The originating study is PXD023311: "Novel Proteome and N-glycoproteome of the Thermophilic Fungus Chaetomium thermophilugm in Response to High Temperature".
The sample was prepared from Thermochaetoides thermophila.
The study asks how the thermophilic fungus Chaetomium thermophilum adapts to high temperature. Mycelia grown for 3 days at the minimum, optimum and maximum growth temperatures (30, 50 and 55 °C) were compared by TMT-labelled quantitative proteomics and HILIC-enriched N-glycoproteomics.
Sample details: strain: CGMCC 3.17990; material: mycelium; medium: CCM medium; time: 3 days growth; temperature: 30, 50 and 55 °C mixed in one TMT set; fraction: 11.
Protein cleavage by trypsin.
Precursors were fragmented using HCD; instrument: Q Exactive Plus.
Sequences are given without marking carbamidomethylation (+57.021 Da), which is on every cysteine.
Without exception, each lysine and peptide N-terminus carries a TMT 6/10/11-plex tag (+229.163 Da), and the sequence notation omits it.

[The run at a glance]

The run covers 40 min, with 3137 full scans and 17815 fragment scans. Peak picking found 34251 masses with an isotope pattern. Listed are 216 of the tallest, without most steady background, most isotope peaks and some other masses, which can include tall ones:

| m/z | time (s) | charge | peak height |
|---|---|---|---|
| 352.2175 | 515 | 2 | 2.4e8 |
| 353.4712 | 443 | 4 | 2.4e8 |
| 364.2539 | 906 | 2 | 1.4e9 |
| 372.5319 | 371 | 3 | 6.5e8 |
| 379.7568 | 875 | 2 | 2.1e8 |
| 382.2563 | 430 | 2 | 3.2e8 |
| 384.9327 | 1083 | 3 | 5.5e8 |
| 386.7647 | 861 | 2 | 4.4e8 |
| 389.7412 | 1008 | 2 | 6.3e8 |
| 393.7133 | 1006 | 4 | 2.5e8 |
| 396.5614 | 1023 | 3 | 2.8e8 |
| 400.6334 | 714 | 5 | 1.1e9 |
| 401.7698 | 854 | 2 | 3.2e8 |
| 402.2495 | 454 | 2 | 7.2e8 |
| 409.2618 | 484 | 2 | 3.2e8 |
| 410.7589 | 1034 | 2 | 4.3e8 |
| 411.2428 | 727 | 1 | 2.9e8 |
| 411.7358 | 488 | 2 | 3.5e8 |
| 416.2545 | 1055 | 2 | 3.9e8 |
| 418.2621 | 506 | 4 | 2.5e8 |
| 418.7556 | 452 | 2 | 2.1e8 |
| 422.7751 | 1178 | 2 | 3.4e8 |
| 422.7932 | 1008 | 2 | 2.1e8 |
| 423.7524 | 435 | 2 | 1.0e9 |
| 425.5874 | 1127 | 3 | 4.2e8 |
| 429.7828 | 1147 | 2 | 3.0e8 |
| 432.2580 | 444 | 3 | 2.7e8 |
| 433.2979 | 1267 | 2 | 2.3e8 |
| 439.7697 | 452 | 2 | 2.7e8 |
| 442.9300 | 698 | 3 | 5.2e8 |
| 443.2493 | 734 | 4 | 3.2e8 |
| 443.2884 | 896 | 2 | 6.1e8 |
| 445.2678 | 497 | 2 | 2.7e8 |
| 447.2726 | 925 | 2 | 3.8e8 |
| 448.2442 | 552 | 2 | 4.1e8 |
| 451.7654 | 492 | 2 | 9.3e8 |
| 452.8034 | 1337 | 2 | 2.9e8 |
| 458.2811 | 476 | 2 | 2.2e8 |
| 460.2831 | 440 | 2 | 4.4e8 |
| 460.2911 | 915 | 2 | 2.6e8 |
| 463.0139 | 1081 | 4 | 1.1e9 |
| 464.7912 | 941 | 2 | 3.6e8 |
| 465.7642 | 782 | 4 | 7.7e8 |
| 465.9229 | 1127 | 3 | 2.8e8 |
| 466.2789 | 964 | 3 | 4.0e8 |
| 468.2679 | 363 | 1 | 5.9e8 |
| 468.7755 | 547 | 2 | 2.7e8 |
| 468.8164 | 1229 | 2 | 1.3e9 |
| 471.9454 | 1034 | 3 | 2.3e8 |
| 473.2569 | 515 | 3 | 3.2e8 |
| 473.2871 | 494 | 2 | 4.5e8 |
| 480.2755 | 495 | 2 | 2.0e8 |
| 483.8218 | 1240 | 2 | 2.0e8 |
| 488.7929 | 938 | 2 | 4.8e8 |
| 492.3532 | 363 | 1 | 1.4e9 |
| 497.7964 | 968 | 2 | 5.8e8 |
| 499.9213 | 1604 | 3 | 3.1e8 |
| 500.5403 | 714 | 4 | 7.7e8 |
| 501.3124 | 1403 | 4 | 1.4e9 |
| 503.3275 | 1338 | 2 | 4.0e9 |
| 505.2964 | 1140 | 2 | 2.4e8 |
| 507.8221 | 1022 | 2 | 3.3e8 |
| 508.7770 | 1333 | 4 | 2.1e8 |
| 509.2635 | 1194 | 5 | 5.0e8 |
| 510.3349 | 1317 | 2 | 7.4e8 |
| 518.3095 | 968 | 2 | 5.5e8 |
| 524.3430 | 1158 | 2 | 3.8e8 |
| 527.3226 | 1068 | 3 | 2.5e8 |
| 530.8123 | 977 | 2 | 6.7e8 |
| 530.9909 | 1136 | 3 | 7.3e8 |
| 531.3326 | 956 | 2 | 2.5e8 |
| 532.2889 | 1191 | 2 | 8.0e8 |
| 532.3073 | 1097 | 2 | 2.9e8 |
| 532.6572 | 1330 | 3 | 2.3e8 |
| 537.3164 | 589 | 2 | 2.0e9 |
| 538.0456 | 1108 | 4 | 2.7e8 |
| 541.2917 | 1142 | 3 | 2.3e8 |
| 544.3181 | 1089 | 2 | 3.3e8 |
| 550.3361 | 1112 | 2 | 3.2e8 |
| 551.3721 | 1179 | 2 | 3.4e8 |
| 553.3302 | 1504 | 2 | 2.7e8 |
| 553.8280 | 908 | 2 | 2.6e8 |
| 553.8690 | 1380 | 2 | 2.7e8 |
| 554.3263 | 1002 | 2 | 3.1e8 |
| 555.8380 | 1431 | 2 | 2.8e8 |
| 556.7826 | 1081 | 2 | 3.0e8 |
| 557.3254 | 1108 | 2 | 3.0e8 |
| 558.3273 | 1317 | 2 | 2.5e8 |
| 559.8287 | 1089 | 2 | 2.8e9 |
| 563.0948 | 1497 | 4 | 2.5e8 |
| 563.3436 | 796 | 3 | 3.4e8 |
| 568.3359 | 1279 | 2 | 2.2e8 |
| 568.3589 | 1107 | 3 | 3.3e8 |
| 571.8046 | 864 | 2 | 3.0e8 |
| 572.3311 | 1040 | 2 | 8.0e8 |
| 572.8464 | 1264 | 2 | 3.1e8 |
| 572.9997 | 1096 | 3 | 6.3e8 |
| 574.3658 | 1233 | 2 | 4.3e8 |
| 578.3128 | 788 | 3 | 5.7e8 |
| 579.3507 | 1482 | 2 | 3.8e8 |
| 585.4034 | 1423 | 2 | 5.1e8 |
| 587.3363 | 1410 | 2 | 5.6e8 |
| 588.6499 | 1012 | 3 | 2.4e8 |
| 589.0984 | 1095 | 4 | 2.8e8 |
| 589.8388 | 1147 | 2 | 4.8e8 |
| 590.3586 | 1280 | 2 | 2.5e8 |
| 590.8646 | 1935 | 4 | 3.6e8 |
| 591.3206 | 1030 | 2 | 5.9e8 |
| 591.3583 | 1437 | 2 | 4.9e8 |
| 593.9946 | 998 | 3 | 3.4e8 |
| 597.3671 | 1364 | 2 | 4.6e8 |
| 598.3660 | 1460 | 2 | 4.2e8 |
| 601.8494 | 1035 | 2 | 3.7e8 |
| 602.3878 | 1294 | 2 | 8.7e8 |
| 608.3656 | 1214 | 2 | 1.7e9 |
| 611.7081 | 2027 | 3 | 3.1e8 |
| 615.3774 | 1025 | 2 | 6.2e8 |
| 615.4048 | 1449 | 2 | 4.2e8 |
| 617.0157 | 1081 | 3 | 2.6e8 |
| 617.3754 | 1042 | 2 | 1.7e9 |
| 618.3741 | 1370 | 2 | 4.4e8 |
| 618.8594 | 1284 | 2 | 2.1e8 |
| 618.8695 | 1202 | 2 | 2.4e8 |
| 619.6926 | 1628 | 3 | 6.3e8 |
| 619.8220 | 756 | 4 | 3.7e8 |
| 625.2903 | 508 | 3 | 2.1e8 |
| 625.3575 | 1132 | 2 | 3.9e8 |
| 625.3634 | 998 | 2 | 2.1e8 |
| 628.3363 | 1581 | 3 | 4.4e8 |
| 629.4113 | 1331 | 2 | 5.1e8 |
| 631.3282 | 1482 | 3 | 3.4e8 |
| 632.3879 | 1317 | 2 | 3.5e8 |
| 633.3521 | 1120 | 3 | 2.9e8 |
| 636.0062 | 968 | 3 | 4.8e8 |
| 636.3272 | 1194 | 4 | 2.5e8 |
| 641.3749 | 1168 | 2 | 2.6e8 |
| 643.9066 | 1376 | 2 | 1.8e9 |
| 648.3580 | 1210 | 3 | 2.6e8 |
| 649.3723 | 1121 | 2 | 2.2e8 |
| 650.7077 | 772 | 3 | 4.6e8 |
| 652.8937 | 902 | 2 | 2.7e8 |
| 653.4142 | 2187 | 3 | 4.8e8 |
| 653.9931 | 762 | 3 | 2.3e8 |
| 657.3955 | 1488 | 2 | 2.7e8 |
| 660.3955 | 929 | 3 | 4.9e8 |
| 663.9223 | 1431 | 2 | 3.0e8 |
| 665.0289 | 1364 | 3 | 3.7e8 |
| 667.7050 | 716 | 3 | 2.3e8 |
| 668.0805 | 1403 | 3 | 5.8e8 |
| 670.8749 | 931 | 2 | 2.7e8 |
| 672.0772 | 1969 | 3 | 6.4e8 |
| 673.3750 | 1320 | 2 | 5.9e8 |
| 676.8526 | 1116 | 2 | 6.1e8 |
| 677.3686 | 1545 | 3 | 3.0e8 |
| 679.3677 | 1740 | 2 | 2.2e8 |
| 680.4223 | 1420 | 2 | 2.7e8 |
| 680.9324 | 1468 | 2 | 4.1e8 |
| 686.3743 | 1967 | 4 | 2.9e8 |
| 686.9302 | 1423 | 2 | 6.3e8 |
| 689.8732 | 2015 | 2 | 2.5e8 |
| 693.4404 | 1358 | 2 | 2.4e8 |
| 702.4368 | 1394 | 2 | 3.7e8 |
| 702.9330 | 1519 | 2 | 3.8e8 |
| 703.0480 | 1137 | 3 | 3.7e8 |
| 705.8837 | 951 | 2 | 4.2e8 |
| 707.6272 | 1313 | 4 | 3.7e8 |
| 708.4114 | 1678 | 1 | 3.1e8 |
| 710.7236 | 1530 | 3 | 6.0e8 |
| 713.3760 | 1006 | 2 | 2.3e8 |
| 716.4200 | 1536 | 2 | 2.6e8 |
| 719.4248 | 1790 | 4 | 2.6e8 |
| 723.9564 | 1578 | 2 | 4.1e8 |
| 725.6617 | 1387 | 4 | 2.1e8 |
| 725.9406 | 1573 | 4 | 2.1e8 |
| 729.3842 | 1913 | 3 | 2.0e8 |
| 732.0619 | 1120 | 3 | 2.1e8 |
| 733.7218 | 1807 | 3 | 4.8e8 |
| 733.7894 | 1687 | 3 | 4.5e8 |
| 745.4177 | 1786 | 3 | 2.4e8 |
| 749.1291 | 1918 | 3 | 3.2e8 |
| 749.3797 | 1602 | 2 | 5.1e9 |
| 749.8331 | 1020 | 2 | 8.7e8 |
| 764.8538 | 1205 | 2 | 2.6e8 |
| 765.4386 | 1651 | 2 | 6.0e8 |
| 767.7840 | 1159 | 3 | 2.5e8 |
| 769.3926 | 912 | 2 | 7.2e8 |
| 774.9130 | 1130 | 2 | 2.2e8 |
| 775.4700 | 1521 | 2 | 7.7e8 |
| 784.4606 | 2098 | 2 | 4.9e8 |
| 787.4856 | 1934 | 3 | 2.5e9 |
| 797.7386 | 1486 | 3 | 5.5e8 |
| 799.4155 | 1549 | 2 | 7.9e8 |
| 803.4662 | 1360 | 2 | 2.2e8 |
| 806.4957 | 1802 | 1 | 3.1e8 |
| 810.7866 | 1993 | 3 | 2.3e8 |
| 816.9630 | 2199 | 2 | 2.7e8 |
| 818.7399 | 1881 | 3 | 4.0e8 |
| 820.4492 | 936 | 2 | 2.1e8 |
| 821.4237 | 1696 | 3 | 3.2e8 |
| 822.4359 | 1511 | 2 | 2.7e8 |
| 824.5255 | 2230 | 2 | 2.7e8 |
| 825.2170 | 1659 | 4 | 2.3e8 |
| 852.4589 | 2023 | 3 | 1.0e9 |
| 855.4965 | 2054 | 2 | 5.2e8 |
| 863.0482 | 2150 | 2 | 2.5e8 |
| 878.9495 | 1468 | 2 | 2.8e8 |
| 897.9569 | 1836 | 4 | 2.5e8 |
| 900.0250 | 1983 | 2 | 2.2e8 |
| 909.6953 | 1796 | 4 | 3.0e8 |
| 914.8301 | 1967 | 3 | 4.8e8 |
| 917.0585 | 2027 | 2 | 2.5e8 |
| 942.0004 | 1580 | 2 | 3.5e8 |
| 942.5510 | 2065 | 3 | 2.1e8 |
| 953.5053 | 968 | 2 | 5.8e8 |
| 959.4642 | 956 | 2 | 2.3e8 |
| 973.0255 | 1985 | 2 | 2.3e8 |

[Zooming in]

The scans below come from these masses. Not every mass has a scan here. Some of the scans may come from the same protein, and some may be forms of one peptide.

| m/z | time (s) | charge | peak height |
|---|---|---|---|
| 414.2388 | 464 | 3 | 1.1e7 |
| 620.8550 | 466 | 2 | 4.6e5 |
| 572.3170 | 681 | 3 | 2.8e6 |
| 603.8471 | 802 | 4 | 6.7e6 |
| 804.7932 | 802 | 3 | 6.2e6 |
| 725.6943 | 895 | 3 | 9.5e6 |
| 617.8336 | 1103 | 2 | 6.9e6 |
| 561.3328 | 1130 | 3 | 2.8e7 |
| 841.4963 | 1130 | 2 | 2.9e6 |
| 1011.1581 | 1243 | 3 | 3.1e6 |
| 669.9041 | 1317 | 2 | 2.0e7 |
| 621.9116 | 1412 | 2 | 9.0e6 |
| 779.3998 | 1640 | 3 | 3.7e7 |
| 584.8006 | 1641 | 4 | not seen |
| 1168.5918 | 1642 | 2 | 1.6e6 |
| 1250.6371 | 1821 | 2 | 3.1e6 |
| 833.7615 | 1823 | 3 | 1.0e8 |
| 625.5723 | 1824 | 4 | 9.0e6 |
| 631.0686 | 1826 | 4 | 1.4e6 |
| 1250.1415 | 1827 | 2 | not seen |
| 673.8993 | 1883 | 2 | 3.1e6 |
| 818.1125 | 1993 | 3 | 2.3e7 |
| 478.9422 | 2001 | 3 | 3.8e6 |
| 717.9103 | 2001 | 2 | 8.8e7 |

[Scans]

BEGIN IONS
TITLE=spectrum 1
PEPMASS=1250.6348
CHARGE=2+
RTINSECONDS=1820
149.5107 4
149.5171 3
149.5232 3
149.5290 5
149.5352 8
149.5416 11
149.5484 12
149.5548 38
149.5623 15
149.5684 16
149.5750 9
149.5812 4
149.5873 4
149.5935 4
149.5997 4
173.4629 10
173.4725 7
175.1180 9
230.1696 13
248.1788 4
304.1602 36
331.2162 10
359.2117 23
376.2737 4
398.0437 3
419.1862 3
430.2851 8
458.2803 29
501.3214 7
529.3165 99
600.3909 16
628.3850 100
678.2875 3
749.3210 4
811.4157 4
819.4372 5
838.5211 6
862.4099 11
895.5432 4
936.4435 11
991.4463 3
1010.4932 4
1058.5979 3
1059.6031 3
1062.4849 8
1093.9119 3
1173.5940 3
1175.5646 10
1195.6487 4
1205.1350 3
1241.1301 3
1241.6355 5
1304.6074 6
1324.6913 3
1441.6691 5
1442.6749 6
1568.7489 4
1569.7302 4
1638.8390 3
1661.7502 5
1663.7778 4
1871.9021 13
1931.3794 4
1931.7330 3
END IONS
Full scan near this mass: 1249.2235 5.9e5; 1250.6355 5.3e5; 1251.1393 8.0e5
Peptide matches:
1. EVAVPIGYHELAELACVDER picked at isotope +1 - very strong, 99%
From: N-acetyltransferase-like protein (CTHT_0036120, G0S7A1, Chaetomium thermophilum)
Fragment annotation: y1 175.12, cleaved tag 230.17, y2 304.16, a1 331.22, b1 359.21, y3 419.19, a2 430.29, b2 458.28, a3 501.32, b3 529.32, a4 600.39, b4 628.39, y5 678.29, y6 749.32, b13 2+ 819.44, b6 838.52, y7 862.41, b7 895.54, y16 2+ 936.44, y8 991.45, b8 1058.60, b8 iso1 1059.60, y9 1062.48, y10 1175.56, p-H2O 2+ 1241.13, p-H2O 2+ iso1 1241.64, y11 1304.61, b10 1324.69, y12 1441.67, y12 iso1 1442.67, y14 1661.75, y16 1871.90

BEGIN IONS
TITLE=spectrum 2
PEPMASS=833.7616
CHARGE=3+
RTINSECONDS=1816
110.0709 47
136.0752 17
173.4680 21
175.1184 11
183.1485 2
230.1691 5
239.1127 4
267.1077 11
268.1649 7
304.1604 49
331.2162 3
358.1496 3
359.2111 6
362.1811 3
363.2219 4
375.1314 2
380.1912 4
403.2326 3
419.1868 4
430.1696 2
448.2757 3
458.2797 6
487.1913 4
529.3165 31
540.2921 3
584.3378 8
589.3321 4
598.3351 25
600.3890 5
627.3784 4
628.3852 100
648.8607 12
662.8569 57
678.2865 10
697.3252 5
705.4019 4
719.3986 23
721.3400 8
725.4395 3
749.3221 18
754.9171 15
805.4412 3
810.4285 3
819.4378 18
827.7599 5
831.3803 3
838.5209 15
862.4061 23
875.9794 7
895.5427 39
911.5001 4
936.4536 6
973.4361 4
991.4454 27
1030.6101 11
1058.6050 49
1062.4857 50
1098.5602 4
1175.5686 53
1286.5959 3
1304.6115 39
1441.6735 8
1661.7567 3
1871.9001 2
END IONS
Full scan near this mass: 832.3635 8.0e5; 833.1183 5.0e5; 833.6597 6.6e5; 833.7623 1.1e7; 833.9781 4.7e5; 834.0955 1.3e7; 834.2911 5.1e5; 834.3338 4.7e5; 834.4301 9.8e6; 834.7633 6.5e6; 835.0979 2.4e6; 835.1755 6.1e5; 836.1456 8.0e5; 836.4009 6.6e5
Peptide matches:
1. EVAVPIGYHELAELACVDER - very strong, 99%
From: N-acetyltransferase-like protein (CTHT_0036120, G0S7A1, Chaetomium thermophilum)
Fragment annotation: imm(H) 110.07, imm(Y) 136.08, y1 175.12, cleaved tag 230.17, internal-HE-CO 239.11, internal-HE 267.11, internal-AVP 268.16, y2 304.16, a1 331.22, internal-GYH 358.15, b1 359.21, internal-HEL-H2O 362.18, internal-CVD 375.13, internal-HEL 380.19, y3 419.19, internal-YHE 430.17, b2 458.28, internal-GYHE 487.19, b3 529.32, b9-H2O 2+ 589.33, b9 2+ 598.34, a4 600.39, b4 628.39, b10 2+ 662.86, y5 678.29, internal-PIGYHE 697.33, b11 2+ 719.40, y12 2+ 721.34, b5 725.44, y6 749.32, b12 2+ 754.92, b13-H2O 2+ 810.43, b13 2+ 819.44, p-H2O 3+ 827.76, y14 2+ 831.38, b6 838.52, y7 862.41, b14 2+ 875.98, b7 895.54, b15 2+ 911.50, y16 2+ 936.45, y8-H2O 973.44, y8 991.45, a8 1030.61, b8 1058.61, y9 1062.49, b18 2+ 1098.56, y10 1175.57, y11-H2O 1286.60, y11 1304.61, y12 1441.67, y14 1661.76, y16 1871.90

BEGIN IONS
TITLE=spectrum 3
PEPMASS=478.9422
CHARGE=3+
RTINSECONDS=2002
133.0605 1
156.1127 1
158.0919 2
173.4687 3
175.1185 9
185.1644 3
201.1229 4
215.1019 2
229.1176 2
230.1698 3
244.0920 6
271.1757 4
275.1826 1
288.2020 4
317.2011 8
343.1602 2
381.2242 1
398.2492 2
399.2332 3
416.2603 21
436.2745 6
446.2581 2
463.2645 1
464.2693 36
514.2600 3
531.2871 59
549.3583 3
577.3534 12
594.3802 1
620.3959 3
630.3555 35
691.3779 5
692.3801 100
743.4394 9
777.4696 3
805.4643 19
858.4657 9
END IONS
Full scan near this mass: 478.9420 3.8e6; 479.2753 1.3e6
Peptide matches:
1. SFIDLVDQIR - very strong, 99%
From: Phosphoribosylaminoimidazole carboxylase (CTHT_0054820, G0SBU5, Chaetomium thermophilum)
Fragment annotation: y1-NH3 158.09, y1 175.12, internal-ID-CO 201.12, internal-VD 215.10, internal-ID 229.12, cleaved tag 230.17, internal-DQ 244.09, y2-NH3 271.18, y2 288.20, b1 317.20, internal-VDQ 343.16, y3-H2O 398.25, y3-NH3 399.23, y3 416.26, a2 436.27, b2-H2O 446.26, b2 464.27, y4-NH3 514.26, y4 531.29, a3 549.36, b3 577.35, y5 630.36, b4 692.38, y6 743.44, a5 777.47, b5 805.46, y7 858.47

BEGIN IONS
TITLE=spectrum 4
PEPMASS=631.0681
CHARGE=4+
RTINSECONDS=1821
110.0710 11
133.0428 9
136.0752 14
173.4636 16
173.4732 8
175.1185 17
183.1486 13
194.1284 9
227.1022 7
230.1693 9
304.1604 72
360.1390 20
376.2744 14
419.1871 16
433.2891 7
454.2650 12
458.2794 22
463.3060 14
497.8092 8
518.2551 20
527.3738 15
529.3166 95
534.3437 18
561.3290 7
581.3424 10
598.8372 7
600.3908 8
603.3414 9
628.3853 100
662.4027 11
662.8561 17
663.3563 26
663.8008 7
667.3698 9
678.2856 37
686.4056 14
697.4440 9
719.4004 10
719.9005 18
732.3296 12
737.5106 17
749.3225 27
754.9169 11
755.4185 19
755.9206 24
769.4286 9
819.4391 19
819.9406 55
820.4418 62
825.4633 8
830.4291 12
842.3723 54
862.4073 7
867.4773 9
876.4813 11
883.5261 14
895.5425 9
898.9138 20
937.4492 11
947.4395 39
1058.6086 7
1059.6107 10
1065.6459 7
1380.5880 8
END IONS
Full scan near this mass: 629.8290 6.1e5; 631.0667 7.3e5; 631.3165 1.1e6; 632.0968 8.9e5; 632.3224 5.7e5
Compared with scan 2, the neutral mass is about 21.98 Da heavier. Recurring here: scan 2's b11 2+, b12 2+, y1, y2, y3, y5, y6 and y7. Moved by the same mass, divided by the ion's charge: scan 2's b13 2+ to 830.43, y12 2+ to 732.33, y14 2+ to 842.37, y16 2+ to 947.44.
Peptide matches:
1. EVAVPIGYHELAELACVDER with a sodium ion in place of a proton (+21.982 Da); the site is not settled - strong, 90%
From: N-acetyltransferase-like protein (CTHT_0036120, G0S7A1, Chaetomium thermophilum)
Fragment annotation: imm(H) 110.07, imm(C(cam)) 133.04, imm(Y) 136.08, y1 175.12, cleaved tag 230.17, y2 304.16, y3 419.19, b2 458.28, y4 518.26, b3 529.32, a4 600.39, b4 628.39, b10 2+ 662.86, b10 2+ iso1 663.36, y11 2+ 663.80, y5 678.29, b11 2+ 719.40, y12 2+ 732.33, y6 749.32, b12 2+ 754.92, b12 2+ iso1 755.42, b12 2+ iso2 755.92, b13 2+ 830.43, y14 2+ 842.37, y7 862.41, b7 895.54, y15 2+ 898.91, y16 2+ 947.44, b8 1058.61

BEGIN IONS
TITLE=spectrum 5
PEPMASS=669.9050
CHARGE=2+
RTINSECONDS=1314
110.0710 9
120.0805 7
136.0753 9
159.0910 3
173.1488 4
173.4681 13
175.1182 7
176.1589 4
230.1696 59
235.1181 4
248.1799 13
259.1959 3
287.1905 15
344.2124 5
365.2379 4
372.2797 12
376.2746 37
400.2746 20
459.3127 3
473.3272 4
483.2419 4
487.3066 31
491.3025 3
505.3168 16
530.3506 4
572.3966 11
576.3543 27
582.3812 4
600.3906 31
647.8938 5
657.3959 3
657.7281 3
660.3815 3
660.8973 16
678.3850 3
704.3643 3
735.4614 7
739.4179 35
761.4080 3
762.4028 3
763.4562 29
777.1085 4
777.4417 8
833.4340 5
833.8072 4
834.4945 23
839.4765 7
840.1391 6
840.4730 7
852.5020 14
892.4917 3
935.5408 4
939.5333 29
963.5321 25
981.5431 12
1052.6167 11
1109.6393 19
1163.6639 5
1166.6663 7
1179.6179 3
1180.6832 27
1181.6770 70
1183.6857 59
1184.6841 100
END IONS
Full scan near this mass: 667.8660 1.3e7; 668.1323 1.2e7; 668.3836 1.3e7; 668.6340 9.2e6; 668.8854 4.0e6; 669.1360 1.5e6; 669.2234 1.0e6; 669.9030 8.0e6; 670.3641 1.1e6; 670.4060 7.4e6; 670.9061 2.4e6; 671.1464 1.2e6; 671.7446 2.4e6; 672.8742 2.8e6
Peptide matches:
1. GLSLYAEK - very strong, 99%
From: Phosphoribosylaminoimidazole carboxylase (CTHT_0054820, G0SBU5, Chaetomium thermophilum)
Fragment annotation: imm(Y) 136.08, cleaved tag 230.17, a1 259.20, b1 287.19, a2 372.28, y1 376.27, b2 400.27, a3 459.31, b3 487.31, y2 505.32, a4 572.40, y3 576.35, b4-H2O 582.38, b4 600.39, p-H2O 2+ 660.90, a5 735.46, y4 739.42, b5 763.46, b6 834.49, y5 852.50, a7 935.54, y6 939.53, b7 963.53, y7 1052.62

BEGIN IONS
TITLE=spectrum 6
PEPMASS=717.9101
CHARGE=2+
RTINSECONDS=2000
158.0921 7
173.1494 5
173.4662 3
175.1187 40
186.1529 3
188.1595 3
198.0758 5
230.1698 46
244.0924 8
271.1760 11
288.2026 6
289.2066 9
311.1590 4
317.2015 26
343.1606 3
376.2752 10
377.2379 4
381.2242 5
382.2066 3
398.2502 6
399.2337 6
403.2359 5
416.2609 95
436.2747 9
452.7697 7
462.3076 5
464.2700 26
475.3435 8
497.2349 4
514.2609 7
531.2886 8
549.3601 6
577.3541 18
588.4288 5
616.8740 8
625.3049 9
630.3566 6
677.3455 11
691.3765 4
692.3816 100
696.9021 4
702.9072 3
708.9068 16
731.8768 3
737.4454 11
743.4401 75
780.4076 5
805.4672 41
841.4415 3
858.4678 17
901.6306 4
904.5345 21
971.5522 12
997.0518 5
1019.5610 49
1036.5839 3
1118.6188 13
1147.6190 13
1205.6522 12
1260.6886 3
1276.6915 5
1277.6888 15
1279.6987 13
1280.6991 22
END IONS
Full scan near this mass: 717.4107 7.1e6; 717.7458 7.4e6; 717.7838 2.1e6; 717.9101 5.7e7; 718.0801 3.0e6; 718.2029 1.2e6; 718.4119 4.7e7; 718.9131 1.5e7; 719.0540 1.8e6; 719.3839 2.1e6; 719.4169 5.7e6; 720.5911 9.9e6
The same neutral mass as scan 3, in a different charge state and at about the same time. Shared peaks include that scan's b5, y1, y2, y3, y4, y5, y6 and y7.
Peptide matches:
1. SFIDLVDQIR - very strong, 99%
From: Phosphoribosylaminoimidazole carboxylase (CTHT_0054820, G0SBU5, Chaetomium thermophilum)
Fragment annotation: y1-NH3 158.09, y1 175.12, cleaved tag 230.17, internal-DQ 244.09, y2-NH3 271.18, y2 288.20, a1 289.21, b1 317.20, internal-VDQ 343.16, y3-H2O 398.25, y3-NH3 399.23, y3 416.26, a2 436.27, b2 464.27, y4-NH3 514.26, y4 531.29, a3 549.36, b3 577.35, y5 630.36, b4 692.38, p-H2O 2+ 708.91, y6 743.44, b5 805.47, y7-NH3 841.44, y7 858.47, b6 904.53, y8 971.55, b7 1019.56, y9 1118.62, b8 1147.62

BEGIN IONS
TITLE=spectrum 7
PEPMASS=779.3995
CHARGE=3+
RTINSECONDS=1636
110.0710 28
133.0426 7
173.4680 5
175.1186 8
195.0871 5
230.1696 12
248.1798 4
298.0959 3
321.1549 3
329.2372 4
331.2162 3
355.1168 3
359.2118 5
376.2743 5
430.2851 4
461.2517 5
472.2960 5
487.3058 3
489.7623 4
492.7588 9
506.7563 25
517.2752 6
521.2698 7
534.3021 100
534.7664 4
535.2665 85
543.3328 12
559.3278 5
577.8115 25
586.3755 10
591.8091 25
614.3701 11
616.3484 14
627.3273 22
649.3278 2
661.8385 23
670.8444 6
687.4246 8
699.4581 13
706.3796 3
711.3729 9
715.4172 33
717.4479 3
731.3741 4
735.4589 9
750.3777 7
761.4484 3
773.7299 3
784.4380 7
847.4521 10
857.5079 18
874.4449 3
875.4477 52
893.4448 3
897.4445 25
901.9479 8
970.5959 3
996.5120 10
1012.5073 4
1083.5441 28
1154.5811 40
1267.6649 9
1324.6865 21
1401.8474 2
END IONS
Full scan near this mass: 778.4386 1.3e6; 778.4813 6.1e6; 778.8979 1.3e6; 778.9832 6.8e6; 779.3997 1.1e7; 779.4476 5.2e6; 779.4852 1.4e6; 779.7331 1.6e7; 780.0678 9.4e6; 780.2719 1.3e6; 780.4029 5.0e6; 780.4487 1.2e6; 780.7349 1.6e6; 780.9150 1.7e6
Peptide matches:
1. VTEGVCHGIASVFTDPVYR - very strong, 99%
From: N-acetyltransferase-like protein (CTHT_0036120, G0S7A1, Chaetomium thermophilum)
Fragment annotation: imm(H) 110.07, imm(C(cam)) 133.04, y1 175.12, internal-HG 195.09, cleaved tag 230.17, internal-CH 298.10, y2-NH3 321.15, b1 329.24, internal-CHG 355.12, b2 430.29, b7 2+ 506.76, y4-NH3 517.28, y4 534.30, b8 2+ 535.27, b3 559.33, b9 2+ 591.81, b4 616.35, b10 2+ 627.33, y5 649.33, b11-H2O 2+ 661.84, b11 2+ 670.84, a5 687.42, b12-H2O 2+ 711.37, b5 715.42, y13 2+ 731.37, y6 750.38, p-NH3 3+ 773.73, a6 847.45, b6 875.45, y7 897.44, b15 2+ 901.95, y8 996.51, b7 1012.51, y9 1083.54, y10 1154.58, y11 1267.66, y12 1324.69

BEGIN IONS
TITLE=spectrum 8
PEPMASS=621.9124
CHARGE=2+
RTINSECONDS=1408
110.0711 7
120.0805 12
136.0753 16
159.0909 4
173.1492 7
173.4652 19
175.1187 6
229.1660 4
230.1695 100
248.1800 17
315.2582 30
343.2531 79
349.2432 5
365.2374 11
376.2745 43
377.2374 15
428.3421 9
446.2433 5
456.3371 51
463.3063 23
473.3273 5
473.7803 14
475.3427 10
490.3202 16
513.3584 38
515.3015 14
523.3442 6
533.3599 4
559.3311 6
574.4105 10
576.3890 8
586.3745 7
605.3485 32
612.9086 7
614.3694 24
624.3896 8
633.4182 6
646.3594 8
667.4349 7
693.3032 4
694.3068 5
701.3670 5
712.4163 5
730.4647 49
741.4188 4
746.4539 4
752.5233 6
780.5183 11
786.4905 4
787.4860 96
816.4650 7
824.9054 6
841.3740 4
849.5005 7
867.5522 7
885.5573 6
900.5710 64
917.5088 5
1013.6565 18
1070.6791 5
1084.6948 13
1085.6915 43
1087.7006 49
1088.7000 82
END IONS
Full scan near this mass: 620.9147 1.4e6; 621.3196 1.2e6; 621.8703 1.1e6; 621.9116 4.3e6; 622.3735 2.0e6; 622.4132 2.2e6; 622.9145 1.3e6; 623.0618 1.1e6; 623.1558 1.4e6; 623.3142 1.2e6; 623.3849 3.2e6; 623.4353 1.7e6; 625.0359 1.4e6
Peptide matches:
1. LLGPGLSK - very strong, 99%
From: Ribosomal protein (CTHT_0023560, G0S4Z9, Chaetomium thermophilum)
Fragment annotation: cleaved tag 230.17, a1 315.26, b1 343.25, y1 376.27, a2 428.34, b2 456.34, y2 463.31, b3 513.36, y3 576.39, p-H2O 2+ 612.91, y4 633.42, b5 667.43, y5 730.46, a6 752.52, b6 780.52, y6 787.49, b7 867.55, y7 900.57

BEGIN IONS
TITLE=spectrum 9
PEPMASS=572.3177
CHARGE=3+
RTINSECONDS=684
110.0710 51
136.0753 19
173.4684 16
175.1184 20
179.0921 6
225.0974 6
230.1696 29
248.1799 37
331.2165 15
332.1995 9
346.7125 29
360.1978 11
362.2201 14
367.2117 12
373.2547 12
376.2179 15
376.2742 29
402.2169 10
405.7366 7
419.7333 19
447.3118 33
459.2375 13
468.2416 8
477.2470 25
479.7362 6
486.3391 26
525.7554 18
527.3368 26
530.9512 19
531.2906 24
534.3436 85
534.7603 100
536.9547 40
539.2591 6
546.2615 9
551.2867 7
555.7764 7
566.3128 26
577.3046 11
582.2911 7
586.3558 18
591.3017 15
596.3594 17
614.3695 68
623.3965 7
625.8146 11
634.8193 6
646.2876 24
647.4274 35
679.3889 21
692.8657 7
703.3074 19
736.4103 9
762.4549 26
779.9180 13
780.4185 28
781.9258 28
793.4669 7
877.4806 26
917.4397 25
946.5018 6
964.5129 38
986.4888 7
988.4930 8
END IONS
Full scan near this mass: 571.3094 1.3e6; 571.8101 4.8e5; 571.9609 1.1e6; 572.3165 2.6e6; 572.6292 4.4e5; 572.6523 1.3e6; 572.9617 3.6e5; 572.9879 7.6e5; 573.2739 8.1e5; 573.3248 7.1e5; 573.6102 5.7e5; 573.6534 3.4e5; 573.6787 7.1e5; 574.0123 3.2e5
Peptide matches:
1. TPVSHSDDLSAK - very strong, 99%
From: Ribosomal protein (CTHT_0023560, G0S4Z9, Chaetomium thermophilum)
Fragment annotation: imm(H) 110.07, internal-SH 225.10, cleaved tag 230.17, b1 331.22, b5-H2O 2+ 367.21, b5 2+ 376.22, y1 376.27, b6 2+ 419.73, y2 447.31, b7-H2O 2+ 468.24, b7 2+ 477.25, b8-H2O 2+ 525.76, b3 527.34, y3 534.34, b8 2+ 534.76, y8 2+ 551.29, p-H2O 3+ 566.31, b9-H2O 2+ 582.29, b9 2+ 591.30, b4-H2O 596.36, b4 614.37, b10-H2O 2+ 625.81, b10 2+ 634.82, y4 647.43, y11 2+ 692.87, y5 762.45, y6 877.48, y7-H2O 946.50, y7 964.51

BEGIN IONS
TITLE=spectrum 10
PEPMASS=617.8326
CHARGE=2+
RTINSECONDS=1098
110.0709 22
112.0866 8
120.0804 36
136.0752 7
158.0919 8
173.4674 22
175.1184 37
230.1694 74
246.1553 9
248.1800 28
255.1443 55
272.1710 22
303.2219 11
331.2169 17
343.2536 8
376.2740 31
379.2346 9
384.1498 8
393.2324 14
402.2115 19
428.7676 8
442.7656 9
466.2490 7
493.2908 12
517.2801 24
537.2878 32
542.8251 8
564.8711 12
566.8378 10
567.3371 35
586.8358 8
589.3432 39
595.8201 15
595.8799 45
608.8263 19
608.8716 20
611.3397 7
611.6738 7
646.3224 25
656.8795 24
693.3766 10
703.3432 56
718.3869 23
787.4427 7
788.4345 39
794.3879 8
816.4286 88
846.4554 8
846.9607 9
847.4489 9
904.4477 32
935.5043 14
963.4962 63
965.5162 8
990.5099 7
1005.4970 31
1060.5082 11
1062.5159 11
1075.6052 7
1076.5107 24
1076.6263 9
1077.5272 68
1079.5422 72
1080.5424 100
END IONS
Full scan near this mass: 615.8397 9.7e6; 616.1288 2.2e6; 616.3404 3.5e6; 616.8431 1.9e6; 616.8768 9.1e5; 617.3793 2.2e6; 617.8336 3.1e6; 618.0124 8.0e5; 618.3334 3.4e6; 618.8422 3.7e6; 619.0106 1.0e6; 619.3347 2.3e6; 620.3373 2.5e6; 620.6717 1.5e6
Peptide matches:
1. TGEEGIFPR - very strong, 99%
From: SH3 domain-containing protein (CTHT_0008030, G0RZY1, Chaetomium thermophilum)
Fragment annotation: imm(R-NH3) 112.09, imm(F) 120.08, y1-NH3 158.09, y1 175.12, cleaved tag 230.17, y2-NH3 255.14, y2 272.17, a1 303.22, b1 331.22, y3-NH3 402.21, b3 517.28, y5 589.34, p-H2O 2+ 608.83, b4 646.32, b5 703.34, y6 718.39, a6 788.43, b6 816.43, y8 904.45, a7 935.50, b7 963.50

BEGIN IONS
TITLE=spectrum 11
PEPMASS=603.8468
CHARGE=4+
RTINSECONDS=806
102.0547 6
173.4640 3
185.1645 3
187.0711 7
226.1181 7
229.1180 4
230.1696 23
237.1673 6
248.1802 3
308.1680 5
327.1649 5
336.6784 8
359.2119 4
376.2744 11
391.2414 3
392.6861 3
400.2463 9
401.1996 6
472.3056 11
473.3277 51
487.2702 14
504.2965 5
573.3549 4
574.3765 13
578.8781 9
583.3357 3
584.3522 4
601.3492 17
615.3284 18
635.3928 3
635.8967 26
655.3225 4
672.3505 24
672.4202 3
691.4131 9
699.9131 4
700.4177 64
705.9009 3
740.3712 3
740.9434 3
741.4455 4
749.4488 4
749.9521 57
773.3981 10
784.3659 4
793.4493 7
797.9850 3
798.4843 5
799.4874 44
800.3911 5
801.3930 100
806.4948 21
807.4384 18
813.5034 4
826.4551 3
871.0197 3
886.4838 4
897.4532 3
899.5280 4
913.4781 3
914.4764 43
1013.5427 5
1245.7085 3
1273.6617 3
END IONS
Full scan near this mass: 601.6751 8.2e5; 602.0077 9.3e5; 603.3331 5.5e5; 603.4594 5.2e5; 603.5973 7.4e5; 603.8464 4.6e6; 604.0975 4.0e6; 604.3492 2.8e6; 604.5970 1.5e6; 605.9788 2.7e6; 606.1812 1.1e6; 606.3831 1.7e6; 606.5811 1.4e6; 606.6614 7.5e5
Peptide matches:
1. EQQGEIVENKPQTPK - very strong, 99%
From: Transmembrane protein (CTHT_0012080, G0S123, Chaetomium thermophilum)
Fragment annotation: imm(E) 102.05, internal-GE 187.07, internal-PQ 226.12, internal-VE 229.12, cleaved tag 230.17, y2 2+ 237.17, internal-PQT 327.16, b1 359.21, y1 376.27, y5-H2O 2+ 391.24, y5 2+ 400.25, internal-NK 472.31, y2 473.33, b2 487.27, y3 574.38, y6 2+ 578.88, internal-ENK-H2O 583.34, internal-ENK 601.35, b3 615.33, y7 2+ 635.90, b4-NH3 655.32, b4 672.35, y8-H2O 2+ 691.41, y8 2+ 700.42, y9-H2O 2+ 740.94, y9-NH3 2+ 741.45, y9 2+ 749.95, a5 773.40, b5-NH3 784.37, y10-NH3 2+ 797.99, y5 799.49, b5 801.39, y10 2+ 806.49, y11 2+ 871.02, a6 886.48, b6-NH3 897.45, y12 2+ 899.53, b6 914.48, b7 1013.54

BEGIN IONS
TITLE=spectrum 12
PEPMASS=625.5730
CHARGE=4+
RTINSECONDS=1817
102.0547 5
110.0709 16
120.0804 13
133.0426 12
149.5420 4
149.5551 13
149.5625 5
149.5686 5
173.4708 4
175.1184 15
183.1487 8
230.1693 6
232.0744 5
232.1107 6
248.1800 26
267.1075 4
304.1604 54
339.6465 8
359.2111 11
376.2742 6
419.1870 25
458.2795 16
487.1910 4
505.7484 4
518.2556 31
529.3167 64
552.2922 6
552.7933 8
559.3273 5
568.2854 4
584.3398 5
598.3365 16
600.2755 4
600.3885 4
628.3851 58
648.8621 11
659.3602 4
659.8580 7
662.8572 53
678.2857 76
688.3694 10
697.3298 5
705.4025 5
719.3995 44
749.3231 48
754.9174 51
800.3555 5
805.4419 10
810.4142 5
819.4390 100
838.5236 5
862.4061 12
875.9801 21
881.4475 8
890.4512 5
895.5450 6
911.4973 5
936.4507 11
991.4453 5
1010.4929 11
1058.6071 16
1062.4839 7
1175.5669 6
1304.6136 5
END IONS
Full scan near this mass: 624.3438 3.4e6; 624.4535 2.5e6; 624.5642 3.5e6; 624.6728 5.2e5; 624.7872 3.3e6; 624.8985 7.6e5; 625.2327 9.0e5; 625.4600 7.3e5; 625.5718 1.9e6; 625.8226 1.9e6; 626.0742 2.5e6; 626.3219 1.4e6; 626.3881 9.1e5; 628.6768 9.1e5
The same neutral mass as scan 2, at another charge and at about the same time. Shared peaks include that scan's y5, y6, y7, y8, y9, y10, y11 and y16 2+.
Peptide matches:
1. EVAVPIGYHELAELACVDER - very strong, 99%
From: N-acetyltransferase-like protein (CTHT_0036120, G0S7A1, Chaetomium thermophilum)
Fragment annotation: imm(E) 102.05, imm(H) 110.07, imm(C(cam)) 133.04, y1 175.12, cleaved tag 230.17, internal-AC 232.07, internal-HE 267.11, y2 304.16, y5 2+ 339.65, b1 359.21, y3 419.19, b2 458.28, internal-GYHE 487.19, y4 518.26, b3 529.32, internal-PIGYH 568.29, b9 2+ 598.34, a4 600.39, b4 628.39, b10 2+ 662.86, y5 678.29, internal-PIGYHE 697.33, b11 2+ 719.40, y6 749.32, b12 2+ 754.92, b13 2+ 819.44, b6 838.52, y7 862.41, b14 2+ 875.98, b7 895.55, b15 2+ 911.50, y16 2+ 936.45, y8 991.45, b8 1058.61, y9 1062.48, y10 1175.57, y11 1304.61

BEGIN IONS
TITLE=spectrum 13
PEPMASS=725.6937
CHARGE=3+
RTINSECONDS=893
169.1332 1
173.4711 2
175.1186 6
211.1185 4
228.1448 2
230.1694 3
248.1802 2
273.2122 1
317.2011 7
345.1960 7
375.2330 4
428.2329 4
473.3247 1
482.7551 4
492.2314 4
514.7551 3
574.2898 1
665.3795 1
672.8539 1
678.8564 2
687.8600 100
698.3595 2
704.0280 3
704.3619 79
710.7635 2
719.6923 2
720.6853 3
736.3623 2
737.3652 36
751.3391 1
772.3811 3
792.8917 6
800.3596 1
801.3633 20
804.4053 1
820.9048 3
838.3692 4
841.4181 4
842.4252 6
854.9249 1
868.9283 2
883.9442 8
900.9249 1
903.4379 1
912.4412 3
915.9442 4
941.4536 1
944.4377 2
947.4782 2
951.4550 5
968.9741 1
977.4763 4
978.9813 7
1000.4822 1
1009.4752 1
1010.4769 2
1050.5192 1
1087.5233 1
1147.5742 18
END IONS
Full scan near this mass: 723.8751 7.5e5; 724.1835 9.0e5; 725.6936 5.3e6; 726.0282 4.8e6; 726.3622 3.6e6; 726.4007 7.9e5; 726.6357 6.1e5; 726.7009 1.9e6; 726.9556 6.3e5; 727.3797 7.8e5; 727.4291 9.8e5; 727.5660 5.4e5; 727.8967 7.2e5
Peptide matches:
1. DM[Oxidation]PPDARPVLSSCESIR - very strong, 99%
From: N-acetyltransferase-like protein (CTHT_0036120, G0S7A1, Chaetomium thermophilum)
Fragment annotation: y1 175.12, internal-AR 228.14, cleaved tag 230.17, a1 317.20, b1 345.20, y3 375.23, b2-CH4SO 428.23, b2 492.23, b7 2+ 514.76, y10 2+ 574.29, y12-H2O 2+ 678.86, y12 2+ 687.86, b11-NH3 2+ 704.36, p-H2O 3+ 719.69, y13-H2O 2+ 736.36, b5-CH4SO 737.37, y6 751.34, b5 801.36, y7 838.37, y15 2+ 842.43, y16-CH4SO 2+ 883.94, b14 2+ 900.92, y16 2+ 915.94, b15 2+ 944.44, y8 951.46, y9 1050.52, y10 1147.57

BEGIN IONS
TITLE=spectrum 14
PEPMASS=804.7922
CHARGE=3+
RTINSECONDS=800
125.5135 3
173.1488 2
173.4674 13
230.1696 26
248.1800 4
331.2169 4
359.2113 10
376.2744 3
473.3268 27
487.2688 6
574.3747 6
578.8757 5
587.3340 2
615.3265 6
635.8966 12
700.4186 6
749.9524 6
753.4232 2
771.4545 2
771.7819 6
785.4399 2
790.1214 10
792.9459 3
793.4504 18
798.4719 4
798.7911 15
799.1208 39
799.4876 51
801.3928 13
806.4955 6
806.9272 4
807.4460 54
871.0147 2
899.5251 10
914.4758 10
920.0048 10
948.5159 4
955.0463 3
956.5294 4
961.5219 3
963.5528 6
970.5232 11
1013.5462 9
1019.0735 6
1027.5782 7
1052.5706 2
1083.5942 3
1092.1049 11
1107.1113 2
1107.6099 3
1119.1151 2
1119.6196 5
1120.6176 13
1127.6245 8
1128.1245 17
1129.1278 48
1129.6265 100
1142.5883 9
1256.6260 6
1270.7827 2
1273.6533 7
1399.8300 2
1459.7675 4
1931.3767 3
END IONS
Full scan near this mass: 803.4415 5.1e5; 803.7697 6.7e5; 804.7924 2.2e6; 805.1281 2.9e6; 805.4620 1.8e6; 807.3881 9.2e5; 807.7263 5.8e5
Same neutral mass as scan 11, in a different charge state and at about the same time. Recurring here: scan 11's y5, y6 2+, y7 2+, y8 2+, y9 2+, y10 2+, y11 2+ and y12 2+.
Peptide matches:
1. EQQGEIVENKPQTPK - very strong, 99%
From: Transmembrane protein (CTHT_0012080, G0S123, Chaetomium thermophilum)
Fragment annotation: cleaved tag 230.17, a1 331.22, b1 359.21, y1 376.27, y2 473.33, b2 487.27, y3 574.37, y6 2+ 578.88, a3 587.33, b3 615.33, y7 2+ 635.90, y8 2+ 700.42, y9 2+ 749.95, p-H2O 3+ 798.79, p-NH3 3+ 799.12, y5 799.49, b5 801.39, y10 2+ 806.50, b10 2+ 807.45, y11 2+ 871.01, y12 2+ 899.53, b6 914.48, b12 2+ 920.00, y13-NH3 2+ 955.05, b13-H2O 2+ 961.52, y13 2+ 963.55, b13 2+ 970.52, b7 1013.55, y14 2+ 1027.58, b8 1142.59, b9 1256.63, y7 1270.78, y8 1399.83

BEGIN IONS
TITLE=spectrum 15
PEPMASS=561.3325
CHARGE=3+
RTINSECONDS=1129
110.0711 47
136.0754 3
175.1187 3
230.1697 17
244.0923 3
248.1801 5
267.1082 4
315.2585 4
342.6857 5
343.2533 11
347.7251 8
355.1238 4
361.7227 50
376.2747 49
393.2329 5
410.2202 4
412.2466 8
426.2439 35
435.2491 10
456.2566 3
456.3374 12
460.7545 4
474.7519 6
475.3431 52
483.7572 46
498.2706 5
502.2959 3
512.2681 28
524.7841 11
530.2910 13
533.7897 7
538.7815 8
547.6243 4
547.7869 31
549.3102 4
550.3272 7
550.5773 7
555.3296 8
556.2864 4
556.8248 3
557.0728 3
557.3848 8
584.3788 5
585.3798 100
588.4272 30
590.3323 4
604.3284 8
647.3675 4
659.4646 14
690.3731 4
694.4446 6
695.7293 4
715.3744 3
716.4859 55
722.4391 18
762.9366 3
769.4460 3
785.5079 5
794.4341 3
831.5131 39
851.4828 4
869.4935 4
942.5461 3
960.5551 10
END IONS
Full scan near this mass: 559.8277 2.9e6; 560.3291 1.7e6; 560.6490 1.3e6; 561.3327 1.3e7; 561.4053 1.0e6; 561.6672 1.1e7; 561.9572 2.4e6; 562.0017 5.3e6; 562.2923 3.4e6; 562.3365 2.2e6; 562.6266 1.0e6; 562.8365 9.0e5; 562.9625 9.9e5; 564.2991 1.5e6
Peptide matches:
1. ILEHEN[Deamidated]GALVK - very strong, 99%
From: Acylphosphatase-like domain-containing protein (CTHT_0009720, G0S0E4, Chaetomium thermophilum)
Fragment annotation: imm(H) 110.07, cleaved tag 230.17, internal-N[Deamidated]GA 244.09, internal-EH 267.11, a1 315.26, b1 343.25, b4 2+ 361.72, y1 376.27, b5 2+ 426.24, b2 456.34, b6-H2O 2+ 474.75, y2 475.34, b6 2+ 483.76, b7 2+ 512.27, b8-H2O 2+ 538.78, b8 2+ 547.79, y8 2+ 549.31, p-H2O 3+ 555.33, a3 557.38, b3 585.38, y3 588.43, b9 2+ 604.33, y4 659.46, a4 694.44, y5 716.49, b4 722.44, y6 831.51, b5 851.48, y7-H2O 942.55, y7 960.56

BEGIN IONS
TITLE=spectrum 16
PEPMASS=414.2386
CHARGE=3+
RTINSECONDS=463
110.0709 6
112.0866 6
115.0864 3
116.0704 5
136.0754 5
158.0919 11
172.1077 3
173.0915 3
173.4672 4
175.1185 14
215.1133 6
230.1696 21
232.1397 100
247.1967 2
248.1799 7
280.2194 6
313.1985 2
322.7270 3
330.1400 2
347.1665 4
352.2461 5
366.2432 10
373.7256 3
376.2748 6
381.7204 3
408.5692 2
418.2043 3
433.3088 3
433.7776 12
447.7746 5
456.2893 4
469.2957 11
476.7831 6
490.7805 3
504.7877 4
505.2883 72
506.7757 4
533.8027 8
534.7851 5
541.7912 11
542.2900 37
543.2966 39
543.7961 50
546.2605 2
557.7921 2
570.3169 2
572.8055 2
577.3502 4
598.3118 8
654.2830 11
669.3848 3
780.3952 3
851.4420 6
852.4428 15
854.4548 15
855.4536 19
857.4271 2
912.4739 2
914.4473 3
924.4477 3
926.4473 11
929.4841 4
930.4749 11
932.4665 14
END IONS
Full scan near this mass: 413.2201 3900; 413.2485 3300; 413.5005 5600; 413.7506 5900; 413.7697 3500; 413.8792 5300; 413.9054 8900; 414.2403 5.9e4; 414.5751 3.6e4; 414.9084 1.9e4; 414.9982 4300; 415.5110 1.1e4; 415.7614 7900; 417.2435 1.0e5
Peptide matches:
1. KGSYDGR - very strong, 99%
From: Phosphoribosylaminoimidazole carboxylase (CTHT_0054820, G0SBU5, Chaetomium thermophilum)
Fragment annotation: imm(R-NH3) 112.09, imm(Y) 136.08, y1-NH3 158.09, y1 175.12, y2-NH3 215.11, cleaved tag 230.17, y2 232.14, b2 2+ 322.73, y3-NH3 330.14, y3 347.17, b3 2+ 366.24, b4 2+ 447.77, b5 2+ 505.29, b6 2+ 533.80, y6 654.28

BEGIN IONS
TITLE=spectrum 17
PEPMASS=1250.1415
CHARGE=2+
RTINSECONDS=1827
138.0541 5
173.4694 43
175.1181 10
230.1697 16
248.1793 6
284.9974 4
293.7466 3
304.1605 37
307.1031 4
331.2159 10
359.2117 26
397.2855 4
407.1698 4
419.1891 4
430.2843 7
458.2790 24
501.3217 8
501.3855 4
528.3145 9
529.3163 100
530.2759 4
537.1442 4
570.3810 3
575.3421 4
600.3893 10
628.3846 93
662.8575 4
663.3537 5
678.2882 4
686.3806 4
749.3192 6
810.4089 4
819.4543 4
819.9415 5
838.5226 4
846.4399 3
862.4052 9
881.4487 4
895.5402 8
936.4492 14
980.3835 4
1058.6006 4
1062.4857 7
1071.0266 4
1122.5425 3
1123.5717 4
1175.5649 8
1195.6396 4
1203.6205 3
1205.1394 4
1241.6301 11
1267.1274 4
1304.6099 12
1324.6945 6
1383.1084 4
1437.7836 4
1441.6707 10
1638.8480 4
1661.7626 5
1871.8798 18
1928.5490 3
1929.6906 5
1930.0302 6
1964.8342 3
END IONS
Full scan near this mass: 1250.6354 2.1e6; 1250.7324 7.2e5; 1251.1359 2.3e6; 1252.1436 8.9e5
Same neutral mass as scan 2, at another charge and at about the same time. Recurring here: scan 2's y7, y9, y10, y11, y12, y14, y16 and y16 2+.
Peptide matches:
1. EVAVPIGYHELAELACVDER - very strong, 99%
From: N-acetyltransferase-like protein (CTHT_0036120, G0S7A1, Chaetomium thermophilum)
Fragment annotation: y1 175.12, cleaved tag 230.17, y2 304.16, a1 331.22, b1 359.21, y3 419.19, a2 430.28, b2 458.28, a3 501.32, b3 529.32, a4 600.39, b4 628.38, b10 2+ 662.86, b10 2+ iso1 663.35, y5 678.29, y6 749.32, b6 838.52, y7 862.41, b7 895.54, y16 2+ 936.45, b8 1058.60, y9 1062.49, y19 2+ 1071.03, y10 1175.56, p-NH3 2+ 1241.63, y11 1304.61, b10 1324.69, b11 1437.78, y12 1441.67, y14 1661.76, y16 1871.88

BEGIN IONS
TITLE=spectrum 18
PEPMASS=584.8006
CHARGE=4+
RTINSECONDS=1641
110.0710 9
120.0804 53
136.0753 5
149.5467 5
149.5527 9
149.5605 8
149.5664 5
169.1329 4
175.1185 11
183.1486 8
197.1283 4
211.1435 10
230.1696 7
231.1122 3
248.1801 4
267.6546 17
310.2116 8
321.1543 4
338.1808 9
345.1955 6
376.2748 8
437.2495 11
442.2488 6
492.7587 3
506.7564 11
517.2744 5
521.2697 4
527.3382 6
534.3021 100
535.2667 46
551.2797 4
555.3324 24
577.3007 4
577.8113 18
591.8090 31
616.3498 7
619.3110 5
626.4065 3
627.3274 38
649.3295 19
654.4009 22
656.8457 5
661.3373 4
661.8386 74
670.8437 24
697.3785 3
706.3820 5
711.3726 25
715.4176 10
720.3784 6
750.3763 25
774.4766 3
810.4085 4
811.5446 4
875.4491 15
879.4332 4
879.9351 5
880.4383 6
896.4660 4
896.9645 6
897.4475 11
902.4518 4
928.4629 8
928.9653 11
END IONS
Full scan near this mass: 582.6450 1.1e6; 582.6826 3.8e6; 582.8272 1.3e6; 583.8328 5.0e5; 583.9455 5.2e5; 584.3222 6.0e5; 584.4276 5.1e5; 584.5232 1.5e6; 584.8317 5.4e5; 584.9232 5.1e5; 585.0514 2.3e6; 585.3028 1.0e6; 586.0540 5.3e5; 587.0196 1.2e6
The same neutral mass as scan 7, in a different charge state and at about the same time. The peaks in common include scan 7's b9 2+, b10 2+, b11 2+, y1, y4, y5, y6 and y7.
Peptide matches:
1. VTEGVCHGIASVFTDPVYR - very strong, 99%
From: N-acetyltransferase-like protein (CTHT_0036120, G0S7A1, Chaetomium thermophilum)
Fragment annotation: imm(H) 110.07, imm(F) 120.08, imm(Y) 136.08, internal-PV-CO 169.13, y1 175.12, internal-PV 197.13, cleaved tag 230.17, y4 2+ 267.65, y2-NH3 321.15, y2 338.18, y3 437.25, b7 2+ 506.76, y4-NH3 517.27, y4 534.30, b8 2+ 535.27, b9 2+ 591.81, b4 616.35, b10 2+ 627.33, y5 649.33, b11-H2O 2+ 661.84, b11 2+ 670.84, b12-H2O 2+ 711.37, b5 715.42, b12 2+ 720.38, y6 750.38, b6 875.45, y7-H2O 879.43, y16-H2O 2+ 880.44, y7 897.45

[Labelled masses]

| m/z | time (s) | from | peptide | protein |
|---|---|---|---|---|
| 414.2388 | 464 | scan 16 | KGSYDGR | Phosphoribosylaminoimidazole carboxylase (G0SBU5) |
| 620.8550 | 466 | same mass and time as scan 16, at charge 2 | KGSYDGR | Phosphoribosylaminoimidazole carboxylase (G0SBU5) |
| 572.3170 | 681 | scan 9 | TPVSHSDDLSAK | Ribosomal protein (G0S4Z9) |
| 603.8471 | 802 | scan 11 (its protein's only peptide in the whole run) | EQQGEIVENKPQTPK | Transmembrane protein (G0S123) (rests on one peptide) |
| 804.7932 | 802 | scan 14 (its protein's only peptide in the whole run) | EQQGEIVENKPQTPK | Transmembrane protein (G0S123) (rests on one peptide) |
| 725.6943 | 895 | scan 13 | DM[Oxidation]PPDARPVLSSCESIR | N-acetyltransferase-like protein (G0S7A1) |
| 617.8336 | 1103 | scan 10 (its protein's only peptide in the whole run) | TGEEGIFPR | SH3 domain-containing protein (G0RZY1) (rests on one peptide) |
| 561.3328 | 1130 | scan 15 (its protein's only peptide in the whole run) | ILEHEN[Deamidated]GALVK | Acylphosphatase-like domain-containing protein (G0S0E4) (rests on one peptide) |
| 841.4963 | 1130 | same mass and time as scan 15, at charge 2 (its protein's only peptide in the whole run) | ILEHEN[Deamidated]GALVK | Acylphosphatase-like domain-containing protein (G0S0E4) (rests on one peptide) |
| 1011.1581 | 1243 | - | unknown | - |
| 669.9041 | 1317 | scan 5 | GLSLYAEK | Phosphoribosylaminoimidazole carboxylase (G0SBU5) |
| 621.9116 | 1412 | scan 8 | LLGPGLSK | Ribosomal protein (G0S4Z9) |
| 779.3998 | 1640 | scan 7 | VTEGVCHGIASVFTDPVYR | N-acetyltransferase-like protein (G0S7A1) |
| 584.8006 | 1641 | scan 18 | VTEGVCHGIASVFTDPVYR | N-acetyltransferase-like protein (G0S7A1) |
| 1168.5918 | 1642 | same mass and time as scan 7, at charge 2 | VTEGVCHGIASVFTDPVYR | N-acetyltransferase-like protein (G0S7A1) |
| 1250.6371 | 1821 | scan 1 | EVAVPIGYHELAELACVDER picked at isotope +1 | N-acetyltransferase-like protein (G0S7A1) |
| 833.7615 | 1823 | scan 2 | EVAVPIGYHELAELACVDER | N-acetyltransferase-like protein (G0S7A1) |
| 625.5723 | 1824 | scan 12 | EVAVPIGYHELAELACVDER | N-acetyltransferase-like protein (G0S7A1) |
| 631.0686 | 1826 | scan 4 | EVAVPIGYHELAELACVDER with a sodium ion in place of a proton (+21.982 Da); the site is not settled | N-acetyltransferase-like protein (G0S7A1) |
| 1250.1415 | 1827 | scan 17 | EVAVPIGYHELAELACVDER | N-acetyltransferase-like protein (G0S7A1) |
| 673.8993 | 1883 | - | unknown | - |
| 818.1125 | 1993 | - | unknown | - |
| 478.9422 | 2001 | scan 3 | SFIDLVDQIR | Phosphoribosylaminoimidazole carboxylase (G0SBU5) |
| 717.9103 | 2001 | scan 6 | SFIDLVDQIR | Phosphoribosylaminoimidazole carboxylase (G0SBU5) |

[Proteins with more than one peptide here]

- Scans 1, 2, 4, 7, 12, 13, 17 and 18: 3 peptides of N-acetyltransferase-like protein (CTHT_0036120, G0S7A1, Chaetomium thermophilum). These scans cover residues 103-119, 130-148 and 214-233 of its 406 residues.
- Scans 3, 5, 6 and 16: 3 peptides of Phosphoribosylaminoimidazole carboxylase (CTHT_0054820, G0SBU5, Chaetomium thermophilum). These scans cover residues 166-172, 192-199 and 402-411 of its 614 residues.
- Scans 8 and 9: 2 peptides of Ribosomal protein (CTHT_0023560, G0S4Z9, Chaetomium thermophilum). These scans cover residues 123-130 and 136-147 of its 217 residues.